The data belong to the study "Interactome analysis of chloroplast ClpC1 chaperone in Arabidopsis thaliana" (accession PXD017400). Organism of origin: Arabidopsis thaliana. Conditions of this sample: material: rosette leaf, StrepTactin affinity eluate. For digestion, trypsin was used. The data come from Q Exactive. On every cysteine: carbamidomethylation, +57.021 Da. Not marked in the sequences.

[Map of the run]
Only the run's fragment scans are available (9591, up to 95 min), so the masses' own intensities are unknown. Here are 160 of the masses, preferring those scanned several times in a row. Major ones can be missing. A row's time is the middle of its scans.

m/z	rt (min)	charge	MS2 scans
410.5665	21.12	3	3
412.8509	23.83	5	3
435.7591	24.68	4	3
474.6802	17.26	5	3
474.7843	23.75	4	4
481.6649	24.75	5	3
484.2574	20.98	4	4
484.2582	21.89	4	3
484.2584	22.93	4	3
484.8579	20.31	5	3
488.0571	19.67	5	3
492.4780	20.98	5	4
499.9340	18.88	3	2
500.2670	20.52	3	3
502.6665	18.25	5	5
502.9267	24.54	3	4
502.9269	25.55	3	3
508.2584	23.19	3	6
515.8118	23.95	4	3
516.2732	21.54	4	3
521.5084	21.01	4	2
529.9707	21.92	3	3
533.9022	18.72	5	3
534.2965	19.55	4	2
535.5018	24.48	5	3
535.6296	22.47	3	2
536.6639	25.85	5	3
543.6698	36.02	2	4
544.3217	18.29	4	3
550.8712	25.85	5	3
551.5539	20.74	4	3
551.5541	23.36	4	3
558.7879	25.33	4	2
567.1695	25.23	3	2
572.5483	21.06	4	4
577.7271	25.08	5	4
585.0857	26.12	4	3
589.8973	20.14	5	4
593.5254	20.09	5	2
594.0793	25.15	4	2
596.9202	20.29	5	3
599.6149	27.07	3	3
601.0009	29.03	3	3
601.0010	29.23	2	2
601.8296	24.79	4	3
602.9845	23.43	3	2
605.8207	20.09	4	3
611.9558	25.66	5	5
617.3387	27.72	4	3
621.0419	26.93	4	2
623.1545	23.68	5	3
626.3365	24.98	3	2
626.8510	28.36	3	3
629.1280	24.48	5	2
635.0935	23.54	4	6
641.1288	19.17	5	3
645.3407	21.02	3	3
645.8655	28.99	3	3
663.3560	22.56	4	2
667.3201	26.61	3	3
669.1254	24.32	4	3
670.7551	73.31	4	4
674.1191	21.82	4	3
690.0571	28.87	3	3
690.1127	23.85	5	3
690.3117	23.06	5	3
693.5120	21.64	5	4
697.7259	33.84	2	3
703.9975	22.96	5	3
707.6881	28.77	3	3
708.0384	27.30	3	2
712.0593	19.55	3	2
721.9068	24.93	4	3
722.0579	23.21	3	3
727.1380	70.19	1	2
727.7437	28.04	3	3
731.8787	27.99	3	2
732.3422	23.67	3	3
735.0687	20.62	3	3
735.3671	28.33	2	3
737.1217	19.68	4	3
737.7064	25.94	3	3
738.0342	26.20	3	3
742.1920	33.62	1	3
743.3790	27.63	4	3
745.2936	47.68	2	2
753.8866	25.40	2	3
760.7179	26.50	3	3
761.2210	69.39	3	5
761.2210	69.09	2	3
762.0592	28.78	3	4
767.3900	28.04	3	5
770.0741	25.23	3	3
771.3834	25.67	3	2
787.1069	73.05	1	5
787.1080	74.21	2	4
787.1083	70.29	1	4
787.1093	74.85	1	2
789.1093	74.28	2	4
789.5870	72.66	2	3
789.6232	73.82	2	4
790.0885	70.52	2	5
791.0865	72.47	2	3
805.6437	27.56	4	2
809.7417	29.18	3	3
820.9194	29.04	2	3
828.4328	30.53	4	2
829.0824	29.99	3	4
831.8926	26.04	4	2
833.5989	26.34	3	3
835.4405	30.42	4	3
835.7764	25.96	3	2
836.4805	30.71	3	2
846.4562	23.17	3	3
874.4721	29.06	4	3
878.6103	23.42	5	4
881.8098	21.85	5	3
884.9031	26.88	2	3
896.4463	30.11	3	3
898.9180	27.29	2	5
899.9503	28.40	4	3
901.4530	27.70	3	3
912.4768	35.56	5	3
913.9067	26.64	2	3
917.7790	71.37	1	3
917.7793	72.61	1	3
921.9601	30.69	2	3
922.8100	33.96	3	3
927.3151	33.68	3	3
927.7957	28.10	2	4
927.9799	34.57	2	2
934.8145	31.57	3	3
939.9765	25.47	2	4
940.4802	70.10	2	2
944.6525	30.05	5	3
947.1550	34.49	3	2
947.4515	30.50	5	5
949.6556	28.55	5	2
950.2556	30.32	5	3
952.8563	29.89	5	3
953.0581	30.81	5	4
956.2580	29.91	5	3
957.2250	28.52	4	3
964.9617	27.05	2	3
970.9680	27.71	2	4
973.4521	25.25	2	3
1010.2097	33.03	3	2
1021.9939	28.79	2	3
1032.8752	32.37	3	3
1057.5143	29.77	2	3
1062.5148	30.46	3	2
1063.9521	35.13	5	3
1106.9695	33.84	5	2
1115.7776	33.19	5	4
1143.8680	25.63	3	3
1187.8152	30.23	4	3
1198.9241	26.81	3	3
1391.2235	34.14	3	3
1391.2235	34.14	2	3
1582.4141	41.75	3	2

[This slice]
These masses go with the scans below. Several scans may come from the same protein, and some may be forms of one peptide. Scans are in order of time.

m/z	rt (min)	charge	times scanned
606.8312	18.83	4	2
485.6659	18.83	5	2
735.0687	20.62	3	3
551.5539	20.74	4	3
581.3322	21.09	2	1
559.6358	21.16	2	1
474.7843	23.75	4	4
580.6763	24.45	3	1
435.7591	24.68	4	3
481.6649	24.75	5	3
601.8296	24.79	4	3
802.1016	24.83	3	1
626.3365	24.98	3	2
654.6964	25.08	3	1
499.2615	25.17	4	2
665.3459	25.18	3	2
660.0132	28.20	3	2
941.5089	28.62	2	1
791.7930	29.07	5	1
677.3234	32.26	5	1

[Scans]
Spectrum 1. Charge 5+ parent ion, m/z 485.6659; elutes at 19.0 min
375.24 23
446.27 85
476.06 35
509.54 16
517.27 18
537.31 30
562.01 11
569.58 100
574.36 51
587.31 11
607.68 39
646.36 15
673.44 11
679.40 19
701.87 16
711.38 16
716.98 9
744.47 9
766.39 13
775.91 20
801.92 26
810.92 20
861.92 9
Peptide candidates:
1. MEETLHKRIIGQDEAVKAISR [90%]
Source protein: Chaperone protein ClpC1, chloroplastic (CLPC1, Q9FI56)
Assignments: 446.27 (y_4), 574.36 (y_5), 673.44 (y_6), 744.47 (y_7), 587.31 (y_11^2), 562.01 (y_15^3), 607.68 (y_16^3)

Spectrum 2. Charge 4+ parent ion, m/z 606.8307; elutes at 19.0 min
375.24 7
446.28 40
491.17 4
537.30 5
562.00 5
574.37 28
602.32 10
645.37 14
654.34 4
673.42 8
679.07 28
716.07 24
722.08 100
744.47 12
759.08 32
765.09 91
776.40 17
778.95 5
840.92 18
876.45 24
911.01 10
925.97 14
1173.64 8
Same neutral mass as scan 1, in a different charge state and at about the same time. Recurring here: scan 1's y_4, y_5, y_6, y_7 and y_15^3.
Peptide candidates:
1. MEETLHKRIIGQDEAVKAISR [99%]
Source protein: Chaperone protein ClpC1, chloroplastic (CLPC1, Q9FI56)
Assignments: 375.24 (y_3), 446.28 (y_4), 574.37 (y_5), 673.42 (y_6), 744.47 (y_7), 1173.64 (y_11), 562.00 (y_15^3), 645.37 (y_17^3), 679.07 (y_18^3), 722.08 (y_19^3), 765.09 (y_20^3), 491.17 (b_4), 776.40 (b_13^2), 840.92 (b_14^2), 876.45 (b_15^2), 925.97 (b_16^2), 602.32 (parent-18^4)

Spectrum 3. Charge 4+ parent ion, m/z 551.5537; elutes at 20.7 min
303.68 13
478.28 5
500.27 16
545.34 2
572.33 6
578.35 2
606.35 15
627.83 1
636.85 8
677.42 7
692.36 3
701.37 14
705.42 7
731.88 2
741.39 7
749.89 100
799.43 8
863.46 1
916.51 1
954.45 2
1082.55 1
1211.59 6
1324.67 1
Peptide candidates:
1. LRHAQVPEEARELEKELR [90%]
Source protein: Chaperone protein ClpC1, chloroplastic (CLPC1, Q9FI56)
Assignments: 545.34 (y_4), 916.51 (y_7), 572.33 (y_9^2), 636.85 (y_10^2), 701.37 (y_11^2), 749.89 (y_12^2), 500.27 (y_12^3), 799.43 (y_13^2), 863.46 (y_14^2), 478.28 (b_4), 606.35 (b_5), 303.68 (b_5^2), 705.42 (b_6), 627.83 (y_10-18^2), 692.36 (y_11-18^2), 741.39 (y_12-17^2), 578.35 (a_5), 677.42 (a_6)

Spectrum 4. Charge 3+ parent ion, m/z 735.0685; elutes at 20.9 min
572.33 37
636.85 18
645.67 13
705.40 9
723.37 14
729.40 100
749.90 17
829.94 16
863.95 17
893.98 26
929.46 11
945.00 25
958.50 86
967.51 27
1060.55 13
Same neutral mass as scan 3, at another charge and at about the same time. Shared peaks include that scan's y_9^2, y_10^2 and y_12^2.
Peptide candidates:
1. LRHAQVPEEARELEKELR [90%]
Source protein: Chaperone protein ClpC1, chloroplastic (CLPC1, Q9FI56)
Assignments: 572.33 (y_9^2), 636.85 (y_10^2), 749.90 (y_12^2), 967.51 (y_16^2), 1060.55 (b_9), 829.94 (b_14^2), 893.98 (b_15^2), 958.50 (b_16^2), 729.40 (parent-17^3)

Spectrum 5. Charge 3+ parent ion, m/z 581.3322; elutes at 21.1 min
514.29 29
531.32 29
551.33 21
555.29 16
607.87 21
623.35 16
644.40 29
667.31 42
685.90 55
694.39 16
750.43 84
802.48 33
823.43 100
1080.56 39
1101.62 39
Peptide candidates:
1. EIELRAEVSAIQAKGK [90%]
Source protein: Chaperone protein ClpC1, chloroplastic (CLPC1, Q9FI56)
Assignments: 531.32 (y_5), 644.40 (y_6), 802.48 (y_8), 1101.62 (y_11), 685.90 (y_13^2), 750.43 (y_14^2), 514.29 (y_5-17), 623.35 (b_5-18), 694.39 (b_6-18), 823.43 (b_7-18), 1080.56 (b_10-18)

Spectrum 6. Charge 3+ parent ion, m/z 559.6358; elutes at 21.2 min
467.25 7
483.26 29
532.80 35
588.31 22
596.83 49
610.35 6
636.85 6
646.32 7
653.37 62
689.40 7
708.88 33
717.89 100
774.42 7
Peptide candidates:
1. EIELQVTERFKER [99%]
Source protein: Chaperone protein ClpC1, chloroplastic (CLPC1, Q9FI56) (or a close relative)
Assignments: 483.26 (y_7^2), 532.80 (y_8^2), 596.83 (y_9^2), 653.37 (y_10^2), 717.89 (y_11^2), 588.31 (y_9-17^2), 708.88 (y_11-18^2), 467.25 (b_4-18)

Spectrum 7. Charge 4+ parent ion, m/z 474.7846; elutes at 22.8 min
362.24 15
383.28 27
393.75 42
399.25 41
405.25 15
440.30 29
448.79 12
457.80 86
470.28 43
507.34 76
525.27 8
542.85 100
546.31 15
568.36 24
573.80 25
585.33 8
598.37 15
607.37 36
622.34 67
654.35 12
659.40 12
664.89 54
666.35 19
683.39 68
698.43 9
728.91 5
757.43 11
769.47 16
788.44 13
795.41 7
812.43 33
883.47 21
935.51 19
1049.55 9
Peptide candidates:
1. RIIGQDEAVKAISRAIR [99%]
Source protein: Chaperone protein ClpC1, chloroplastic (CLPC1, Q9FI56)
Assignments: 393.75 (y_7^2), 457.80 (y_8^2), 507.34 (y_9^2), 542.85 (y_10^2), 362.24 (y_10^3), 607.37 (y_11^2), 405.25 (y_11^3), 664.89 (y_12^2), 728.91 (y_13^2), 757.43 (y_14^2), 383.28 (b_3), 440.30 (b_4), 568.36 (b_5), 683.39 (b_6), 812.43 (b_7), 883.47 (b_8), 698.43 (y_6-17), 769.47 (y_7-17), 448.79 (y_8-18^2), 598.37 (y_11-18^2), 666.35 (b_6-17), 795.41 (b_7-17), 470.28 (parent-18^4)

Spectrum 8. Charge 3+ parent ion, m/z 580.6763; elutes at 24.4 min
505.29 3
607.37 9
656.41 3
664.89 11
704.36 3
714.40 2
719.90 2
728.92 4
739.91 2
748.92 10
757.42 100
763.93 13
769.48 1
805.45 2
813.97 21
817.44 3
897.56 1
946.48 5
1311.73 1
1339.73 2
Relative to scan 7, this peptide measures about 156.10 Da lighter. Shared peaks include scan 7's y_11^2, y_12^2, y_13^2 and y_14^2.
Peptide candidates:
1. IIGQDEAVKAISRAIR [90%]
Source protein: Chaperone protein ClpC1, chloroplastic (CLPC1, Q9FI56)
Assignments: 607.37 (y_11^2), 664.89 (y_12^2), 728.92 (y_13^2), 757.42 (y_14^2), 505.29 (y_14^3), 813.97 (y_15^2), 897.56 (y_8-17), 1311.73 (y_12-17), 748.92 (y_14-17^2), 805.45 (y_15-17^2)

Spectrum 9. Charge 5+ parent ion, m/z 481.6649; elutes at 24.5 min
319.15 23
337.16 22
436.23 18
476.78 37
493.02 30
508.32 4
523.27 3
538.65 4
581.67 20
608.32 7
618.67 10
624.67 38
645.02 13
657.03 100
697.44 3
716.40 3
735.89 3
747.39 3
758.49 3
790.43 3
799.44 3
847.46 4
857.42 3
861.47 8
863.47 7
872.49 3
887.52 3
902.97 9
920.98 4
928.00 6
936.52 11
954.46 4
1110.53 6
Peptide candidates:
1. HAQVPEEARELEKELRQITK [90%]
Source protein: Chaperone protein ClpC1, chloroplastic (CLPC1, Q9FI56)
Assignments: 758.49 (y_6), 887.52 (y_7), 508.32 (y_8^2), 538.65 (y_13^3), 581.67 (y_14^3), 936.52 (y_15^2), 624.67 (y_15^3), 657.03 (y_16^3), 337.16 (b_3), 436.23 (b_4), 863.47 (y_14-17^2), 928.00 (y_15-17^2), 319.15 (b_3-18)

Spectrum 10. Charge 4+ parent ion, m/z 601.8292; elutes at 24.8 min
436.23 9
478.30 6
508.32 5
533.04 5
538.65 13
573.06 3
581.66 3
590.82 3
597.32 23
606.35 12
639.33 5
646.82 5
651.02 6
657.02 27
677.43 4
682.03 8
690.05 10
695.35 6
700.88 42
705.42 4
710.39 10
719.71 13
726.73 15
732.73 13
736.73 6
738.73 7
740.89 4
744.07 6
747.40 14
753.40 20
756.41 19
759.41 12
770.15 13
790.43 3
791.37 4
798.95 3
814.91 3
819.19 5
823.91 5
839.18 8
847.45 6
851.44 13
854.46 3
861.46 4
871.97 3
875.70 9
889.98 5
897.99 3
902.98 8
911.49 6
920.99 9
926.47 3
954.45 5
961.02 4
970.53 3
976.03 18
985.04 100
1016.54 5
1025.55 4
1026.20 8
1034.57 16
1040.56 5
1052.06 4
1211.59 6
Same neutral mass as scan 9, at another charge and at about the same time. The peaks in common include that scan's b_4, y_8^2, y_13^3, y_14^3 and y_16^3.
Peptide candidates:
1. HAQVPEEARELEKELRQITK [99%]
Source protein: Chaperone protein ClpC1, chloroplastic (CLPC1, Q9FI56)
Assignments: 508.32 (y_8^2), 538.65 (y_13^3), 581.66 (y_14^3), 985.04 (y_16^2), 657.02 (y_16^3), 1034.57 (y_17^2), 690.05 (y_17^3), 732.73 (y_18^3), 756.41 (y_19^3), 436.23 (b_4), 791.37 (b_7), 695.35 (b_12^2), 823.91 (b_14^2), 639.33 (b_16^3), 682.03 (b_17^3), 719.71 (b_18^3), 753.40 (b_19^3), 798.95 (y_13-17^2), 976.03 (y_16-18^2), 1025.55 (y_17-18^2), 814.91 (b_14-18^2), 597.32 (parent-18^4)

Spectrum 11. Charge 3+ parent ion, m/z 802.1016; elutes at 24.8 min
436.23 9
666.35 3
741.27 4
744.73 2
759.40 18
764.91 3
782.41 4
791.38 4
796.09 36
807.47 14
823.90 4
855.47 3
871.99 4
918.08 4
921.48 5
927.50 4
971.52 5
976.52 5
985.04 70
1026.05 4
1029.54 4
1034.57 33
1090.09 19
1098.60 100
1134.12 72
The same neutral mass as scan 10, in a different charge state and at about the same time. Shared peaks include that scan's b_4, b_14^2, y_16^2 and y_17^2.
Peptide candidates:
1. HAQVPEEARELEKELRQITK [90%]
Source protein: Chaperone protein ClpC1, chloroplastic (CLPC1, Q9FI56)
Assignments: 807.47 (y_13^2), 871.99 (y_14^2), 985.04 (y_16^2), 1034.57 (y_17^2), 1098.60 (y_18^2), 1134.12 (y_19^2), 436.23 (b_4), 759.40 (b_13^2), 823.90 (b_14^2), 927.50 (y_15-18^2), 976.52 (y_16-17^2), 1026.05 (y_17-17^2), 1090.09 (y_18-17^2), 796.09 (parent-18^3)

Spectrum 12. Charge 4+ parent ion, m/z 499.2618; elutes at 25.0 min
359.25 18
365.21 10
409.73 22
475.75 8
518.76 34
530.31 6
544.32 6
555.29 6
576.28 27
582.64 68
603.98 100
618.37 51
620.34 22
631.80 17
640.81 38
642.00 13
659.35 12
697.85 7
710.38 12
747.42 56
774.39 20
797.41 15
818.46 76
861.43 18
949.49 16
Peptide candidates:
1. AIM[Oxidation]RLLEDSMAEKMLAR [99%]
Source protein: Chaperone protein ClpC1, chloroplastic (CLPC1, Q9FI56)
Assignments: 359.25 (y_3), 618.37 (y_5), 747.42 (y_6), 818.46 (y_7), 409.73 (y_7^2), 949.49 (y_8), 518.76 (y_9^2), 576.28 (y_10^2), 640.81 (y_11^2), 603.98 (y_15^3), 365.21 (y_6-18^2), 631.80 (y_11-18^2)

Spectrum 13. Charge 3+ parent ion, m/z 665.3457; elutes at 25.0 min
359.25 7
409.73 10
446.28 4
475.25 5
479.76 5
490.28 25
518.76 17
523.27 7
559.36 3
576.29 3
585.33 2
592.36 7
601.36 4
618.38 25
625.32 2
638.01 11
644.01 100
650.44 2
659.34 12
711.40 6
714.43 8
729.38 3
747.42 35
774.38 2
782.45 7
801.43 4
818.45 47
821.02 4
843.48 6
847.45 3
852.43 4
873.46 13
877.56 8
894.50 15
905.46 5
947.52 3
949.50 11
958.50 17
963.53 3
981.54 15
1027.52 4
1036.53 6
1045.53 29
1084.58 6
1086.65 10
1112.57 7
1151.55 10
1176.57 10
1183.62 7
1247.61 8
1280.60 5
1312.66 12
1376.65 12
The same neutral mass as scan 12, in a different charge state and at about the same time. The peaks in common include that scan's y_3, y_5, y_6, y_7, y_7^2, y_8, y_9^2 and y_10^2.
Peptide candidates:
1. AIM[Oxidation]RLLEDSMAEKMLAR [99%]
Source protein: Chaperone protein ClpC1, chloroplastic (CLPC1, Q9FI56)
Assignments: 359.25 (y_3), 490.28 (y_4), 618.38 (y_5), 747.42 (y_6), 818.45 (y_7), 409.73 (y_7^2), 949.50 (y_8), 475.25 (y_8^2), 1036.53 (y_9), 518.76 (y_9^2), 1151.55 (y_10), 576.29 (y_10^2), 1280.60 (y_11), 905.46 (y_15^2), 601.36 (b_5), 714.43 (b_6), 843.48 (b_7), 958.50 (b_8), 479.76 (b_8^2), 1045.53 (b_9), 523.27 (b_9^2), 1176.57 (b_10), 1247.61 (b_11), 1376.65 (b_12), 801.43 (y_7-17), 873.46 (y_15-64^2), 650.44 (b_6-64), 894.50 (b_8-64), 981.54 (b_9-64), 1027.52 (b_9-18), 1112.57 (b_10-64), 1183.62 (b_11-64), 1312.66 (b_12-64), 644.01 (parent-64^3), 659.34 (parent-18^3)

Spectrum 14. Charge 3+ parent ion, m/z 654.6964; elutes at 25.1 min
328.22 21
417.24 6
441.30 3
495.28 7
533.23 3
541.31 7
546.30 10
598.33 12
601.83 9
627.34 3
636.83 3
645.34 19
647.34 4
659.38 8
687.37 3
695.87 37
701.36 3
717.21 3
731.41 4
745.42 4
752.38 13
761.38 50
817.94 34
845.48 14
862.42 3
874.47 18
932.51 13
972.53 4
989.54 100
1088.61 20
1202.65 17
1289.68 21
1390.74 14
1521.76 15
Peptide candidates:
1. TLLIMTSNVGSSVIEKGGR [99%]
Source protein: Chaperone protein ClpC1, chloroplastic (CLPC1, Q9FI56) (or a close relative)
Assignments: 546.30 (y_5), 659.38 (y_6), 845.48 (y_8), 932.51 (y_9), 989.54 (y_10), 495.28 (y_10^2), 1088.61 (y_11), 1202.65 (y_12), 601.83 (y_12^2), 1289.68 (y_13), 645.34 (y_13^2), 1390.74 (y_14), 695.87 (y_14^2), 1521.76 (y_15), 761.38 (y_15^2), 817.94 (y_16^2), 441.30 (b_4), 874.47 (b_8), 972.53 (y_10-17), 636.83 (y_13-17^2), 752.38 (y_15-18^2)

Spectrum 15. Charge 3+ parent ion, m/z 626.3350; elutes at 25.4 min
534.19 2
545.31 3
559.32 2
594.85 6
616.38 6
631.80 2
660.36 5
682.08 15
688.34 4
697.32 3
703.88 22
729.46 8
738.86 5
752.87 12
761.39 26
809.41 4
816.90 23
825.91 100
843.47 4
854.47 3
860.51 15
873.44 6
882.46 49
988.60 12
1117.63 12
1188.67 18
Peptide candidates:
1. LLEDSMAEKMLAREIK [99%]
Source protein: Chaperone protein ClpC1, chloroplastic (CLPC1, Q9FI56)
Assignments: 616.38 (y_5), 729.46 (y_6), 860.51 (y_7), 988.60 (y_8), 1117.63 (y_9), 559.32 (y_9^2), 1188.67 (y_10), 594.85 (y_10^2), 660.36 (y_11^2), 703.88 (y_12^2), 761.39 (y_13^2), 825.91 (y_14^2), 882.46 (y_15^2), 809.41 (b_14^2), 843.47 (y_7-17), 752.87 (y_13-17^2), 816.90 (y_14-18^2), 873.44 (y_15-18^2)

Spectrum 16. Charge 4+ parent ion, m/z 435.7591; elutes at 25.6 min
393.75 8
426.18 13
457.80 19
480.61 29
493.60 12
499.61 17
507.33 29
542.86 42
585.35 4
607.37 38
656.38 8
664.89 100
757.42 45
The same neutral mass as scan 8, at another charge. The peaks in common include that scan's y_11^2, y_12^2 and y_14^2.
Peptide candidates:
1. IIGQDEAVKAISRAIR [90%]
Source protein: Chaperone protein ClpC1, chloroplastic (CLPC1, Q9FI56)
Assignments: 393.75 (y_7^2), 457.80 (y_8^2), 507.33 (y_9^2), 542.86 (y_10^2), 607.37 (y_11^2), 664.89 (y_12^2), 757.42 (y_14^2), 656.38 (y_12-17^2)

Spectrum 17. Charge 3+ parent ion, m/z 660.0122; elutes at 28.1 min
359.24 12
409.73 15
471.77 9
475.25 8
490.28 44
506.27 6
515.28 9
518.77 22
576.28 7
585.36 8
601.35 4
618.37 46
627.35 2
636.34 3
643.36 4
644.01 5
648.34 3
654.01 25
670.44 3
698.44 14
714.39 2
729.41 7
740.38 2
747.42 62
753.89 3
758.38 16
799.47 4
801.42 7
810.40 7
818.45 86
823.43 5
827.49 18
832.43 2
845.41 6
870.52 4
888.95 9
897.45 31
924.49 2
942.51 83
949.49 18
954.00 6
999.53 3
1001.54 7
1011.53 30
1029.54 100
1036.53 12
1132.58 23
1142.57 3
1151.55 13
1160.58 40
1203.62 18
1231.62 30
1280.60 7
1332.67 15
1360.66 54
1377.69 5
Compared with scan 13, this peptide measures about 16.00 Da lighter. Recurring here: that scan's y_7^2, y_8, y_8^2, y_9, y_9^2, y_10, y_10^2 and y_11. Moved by the same mass, divided by the ion's charge: scan 13's b_5 to 585.36, b_6 to 698.44, b_8 to 942.51, b_9 to 1029.54, b_9^2 to 515.28.
Peptide candidates:
1. AIMRLLEDSMAEKMLAR [99%]
Source protein: Chaperone protein ClpC1, chloroplastic (CLPC1, Q9FI56)
Assignments: 359.24 (y_3), 490.28 (y_4), 618.37 (y_5), 747.42 (y_6), 818.45 (y_7), 409.73 (y_7^2), 949.49 (y_8), 475.25 (y_8^2), 1036.53 (y_9), 518.77 (y_9^2), 1151.55 (y_10), 576.28 (y_10^2), 1280.60 (y_11), 753.89 (y_13^2), 897.45 (y_15^2), 954.00 (y_16^2), 636.34 (y_16^3), 585.36 (b_5), 698.44 (b_6), 942.51 (b_8), 1029.54 (b_9), 515.28 (b_9^2), 1160.58 (b_10), 1231.62 (b_11), 1360.66 (b_12), 810.40 (b_14^2), 601.35 (y_5-17), 729.41 (y_6-18), 823.43 (y_14-17^2), 888.95 (y_15-17^2), 924.49 (b_8-18), 1011.53 (b_9-18), 506.27 (b_9-18^2), 1142.57 (b_10-18), 670.44 (a_6), 1001.54 (a_9), 1132.58 (a_10), 1203.62 (a_11), 1332.67 (a_12), 654.01 (parent-18^3)

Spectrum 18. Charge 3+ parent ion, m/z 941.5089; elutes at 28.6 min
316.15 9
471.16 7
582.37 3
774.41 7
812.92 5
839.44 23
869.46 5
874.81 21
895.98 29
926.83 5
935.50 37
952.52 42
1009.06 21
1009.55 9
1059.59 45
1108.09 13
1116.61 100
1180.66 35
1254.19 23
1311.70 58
Peptide candidates:
1. TVDFKNTLLIMTSNVGSSVIEKGGRR [90%]
Source protein: Chaperone protein ClpC1, chloroplastic (CLPC1, Q9FI56) (or a close relative)
Assignments: 895.98 (y_17^2), 952.52 (y_18^2), 1009.06 (y_19^2), 1059.59 (y_20^2), 1116.61 (y_21^2), 1180.66 (y_22^2), 1254.19 (y_23^2), 1311.70 (y_24^2), 874.81 (y_24^3), 316.15 (b_3), 1108.09 (y_21-17^2), 935.50 (parent-18^3)

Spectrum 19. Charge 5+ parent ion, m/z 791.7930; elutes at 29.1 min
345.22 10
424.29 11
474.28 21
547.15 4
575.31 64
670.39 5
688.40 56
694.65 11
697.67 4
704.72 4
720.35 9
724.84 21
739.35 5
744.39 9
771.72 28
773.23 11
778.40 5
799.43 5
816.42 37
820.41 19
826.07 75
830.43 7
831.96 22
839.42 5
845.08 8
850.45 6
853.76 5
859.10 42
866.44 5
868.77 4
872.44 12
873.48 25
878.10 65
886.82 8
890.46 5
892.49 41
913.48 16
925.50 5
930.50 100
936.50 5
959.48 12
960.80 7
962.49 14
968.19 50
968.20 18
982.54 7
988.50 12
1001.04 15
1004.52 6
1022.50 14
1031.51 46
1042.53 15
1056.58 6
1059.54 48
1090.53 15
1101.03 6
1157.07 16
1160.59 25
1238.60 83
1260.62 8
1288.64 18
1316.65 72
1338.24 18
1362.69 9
Peptide candidates:
1. LDMSEFMERHTVSKLIGSPPGYVGYTEGGQLTEAVR [90%]
Source protein: Chaperone protein ClpC1, chloroplastic (CLPC1, Q9FI56) (or a close relative)
Assignments: 575.31 (y_5), 688.40 (y_6), 873.48 (y_8), 930.50 (y_9), 1059.54 (y_10), 1160.59 (y_11), 959.48 (b_16^2), 1031.51 (b_18^2), 720.35 (b_19^3), 1157.07 (b_21^2), 771.72 (b_21^3), 1238.60 (b_22^2), 826.07 (b_22^3), 859.10 (b_23^3), 1316.65 (b_24^2), 878.10 (b_24^3), 670.39 (y_6-18), 799.43 (y_7-17), 913.48 (y_9-17), 1042.53 (y_10-17), 1362.69 (y_13-18), 1022.50 (b_18-18^2)

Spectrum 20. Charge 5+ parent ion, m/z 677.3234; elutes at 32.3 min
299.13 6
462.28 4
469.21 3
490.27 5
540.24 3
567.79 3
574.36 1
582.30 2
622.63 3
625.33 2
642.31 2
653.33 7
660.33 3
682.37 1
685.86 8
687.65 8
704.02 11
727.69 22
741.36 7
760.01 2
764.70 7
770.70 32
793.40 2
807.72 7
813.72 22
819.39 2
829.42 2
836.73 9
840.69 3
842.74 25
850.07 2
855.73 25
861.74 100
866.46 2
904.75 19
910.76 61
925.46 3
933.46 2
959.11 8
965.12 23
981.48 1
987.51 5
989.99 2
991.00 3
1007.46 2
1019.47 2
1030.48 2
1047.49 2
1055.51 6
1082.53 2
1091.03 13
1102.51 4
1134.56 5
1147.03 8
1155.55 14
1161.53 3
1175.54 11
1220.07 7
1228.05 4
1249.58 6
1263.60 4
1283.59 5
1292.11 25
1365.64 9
Peptide candidates:
1. ALAAYYFGSEEAMIRLDMSEFMERHTVSK [99%]
Source protein: Chaperone protein ClpC1, chloroplastic (CLPC1, Q9FI56) (or a close relative)
Assignments: 987.51 (y_8), 1134.56 (y_9), 567.79 (y_9^2), 1263.60 (y_10), 741.36 (y_12^2), 933.46 (y_15^2), 622.63 (y_15^3), 989.99 (y_16^2), 660.33 (y_16^3), 1055.51 (y_17^2), 704.02 (y_17^3), 1091.03 (y_18^2), 727.69 (y_18^3), 1155.55 (y_19^2), 770.70 (y_19^3), 1220.07 (y_20^2), 813.72 (y_20^3), 842.74 (y_21^3), 1292.11 (y_22^2), 861.74 (y_22^3), 1365.64 (y_23^2), 910.76 (y_23^3), 965.12 (y_24^3), 1019.47 (y_25^3), 490.27 (b_5), 653.33 (b_6), 981.48 (y_16-17^2), 1082.53 (y_18-17^2), 1147.03 (y_19-17^2), 1283.59 (y_22-17^2), 625.33 (a_6), 469.21 (int(AAYY))

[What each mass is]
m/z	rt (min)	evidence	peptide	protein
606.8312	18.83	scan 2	MEETLHKRIIGQDEAVKAISR	CLPC1
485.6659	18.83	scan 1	MEETLHKRIIGQDEAVKAISR	CLPC1
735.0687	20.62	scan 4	LRHAQVPEEARELEKELR	CLPC1
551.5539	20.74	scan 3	LRHAQVPEEARELEKELR	CLPC1
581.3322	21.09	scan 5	EIELRAEVSAIQAKGK	CLPC1
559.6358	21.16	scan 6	EIELQVTERFKER	CLPC1 (or a close relative)
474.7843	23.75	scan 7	RIIGQDEAVKAISRAIR	CLPC1
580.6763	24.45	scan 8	IIGQDEAVKAISRAIR	CLPC1
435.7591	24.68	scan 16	IIGQDEAVKAISRAIR	CLPC1
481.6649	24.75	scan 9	HAQVPEEARELEKELRQITK	CLPC1
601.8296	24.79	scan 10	HAQVPEEARELEKELRQITK	CLPC1
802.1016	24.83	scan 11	HAQVPEEARELEKELRQITK	CLPC1
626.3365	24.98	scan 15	LLEDSMAEKMLAREIK	CLPC1
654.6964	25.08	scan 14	TLLIMTSNVGSSVIEKGGR	CLPC1 (or a close relative)
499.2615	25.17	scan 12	AIM[Oxidation]RLLEDSMAEKMLAR	CLPC1
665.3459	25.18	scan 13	AIM[Oxidation]RLLEDSMAEKMLAR	CLPC1
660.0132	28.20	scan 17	AIMRLLEDSMAEKMLAR	CLPC1
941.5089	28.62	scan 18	TVDFKNTLLIMTSNVGSSVIEKGGRR	CLPC1 (or a close relative)
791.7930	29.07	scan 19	LDMSEFMERHTVSKLIGSPPGYVGYTEGGQLTEAVR	CLPC1 (or a close relative)
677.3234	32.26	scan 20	ALAAYYFGSEEAMIRLDMSEFMERHTVSK	CLPC1 (or a close relative)

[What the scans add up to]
- Scans 1, 2, 3, 4, 5, 6, 7, 8, 9, 10, 11, 12, 13, 14, 15, 16, 17, 18, 19 and 20: 13 peptides of Chaperone protein ClpC1, chloroplastic (CLPC1, Q9FI56). These scans cover residues 498-519, 540-555, 602-625, 657-707, 746-771, 841-853 and 871-890 of its 929 residues. 5 of the peptides could also come from a close relative.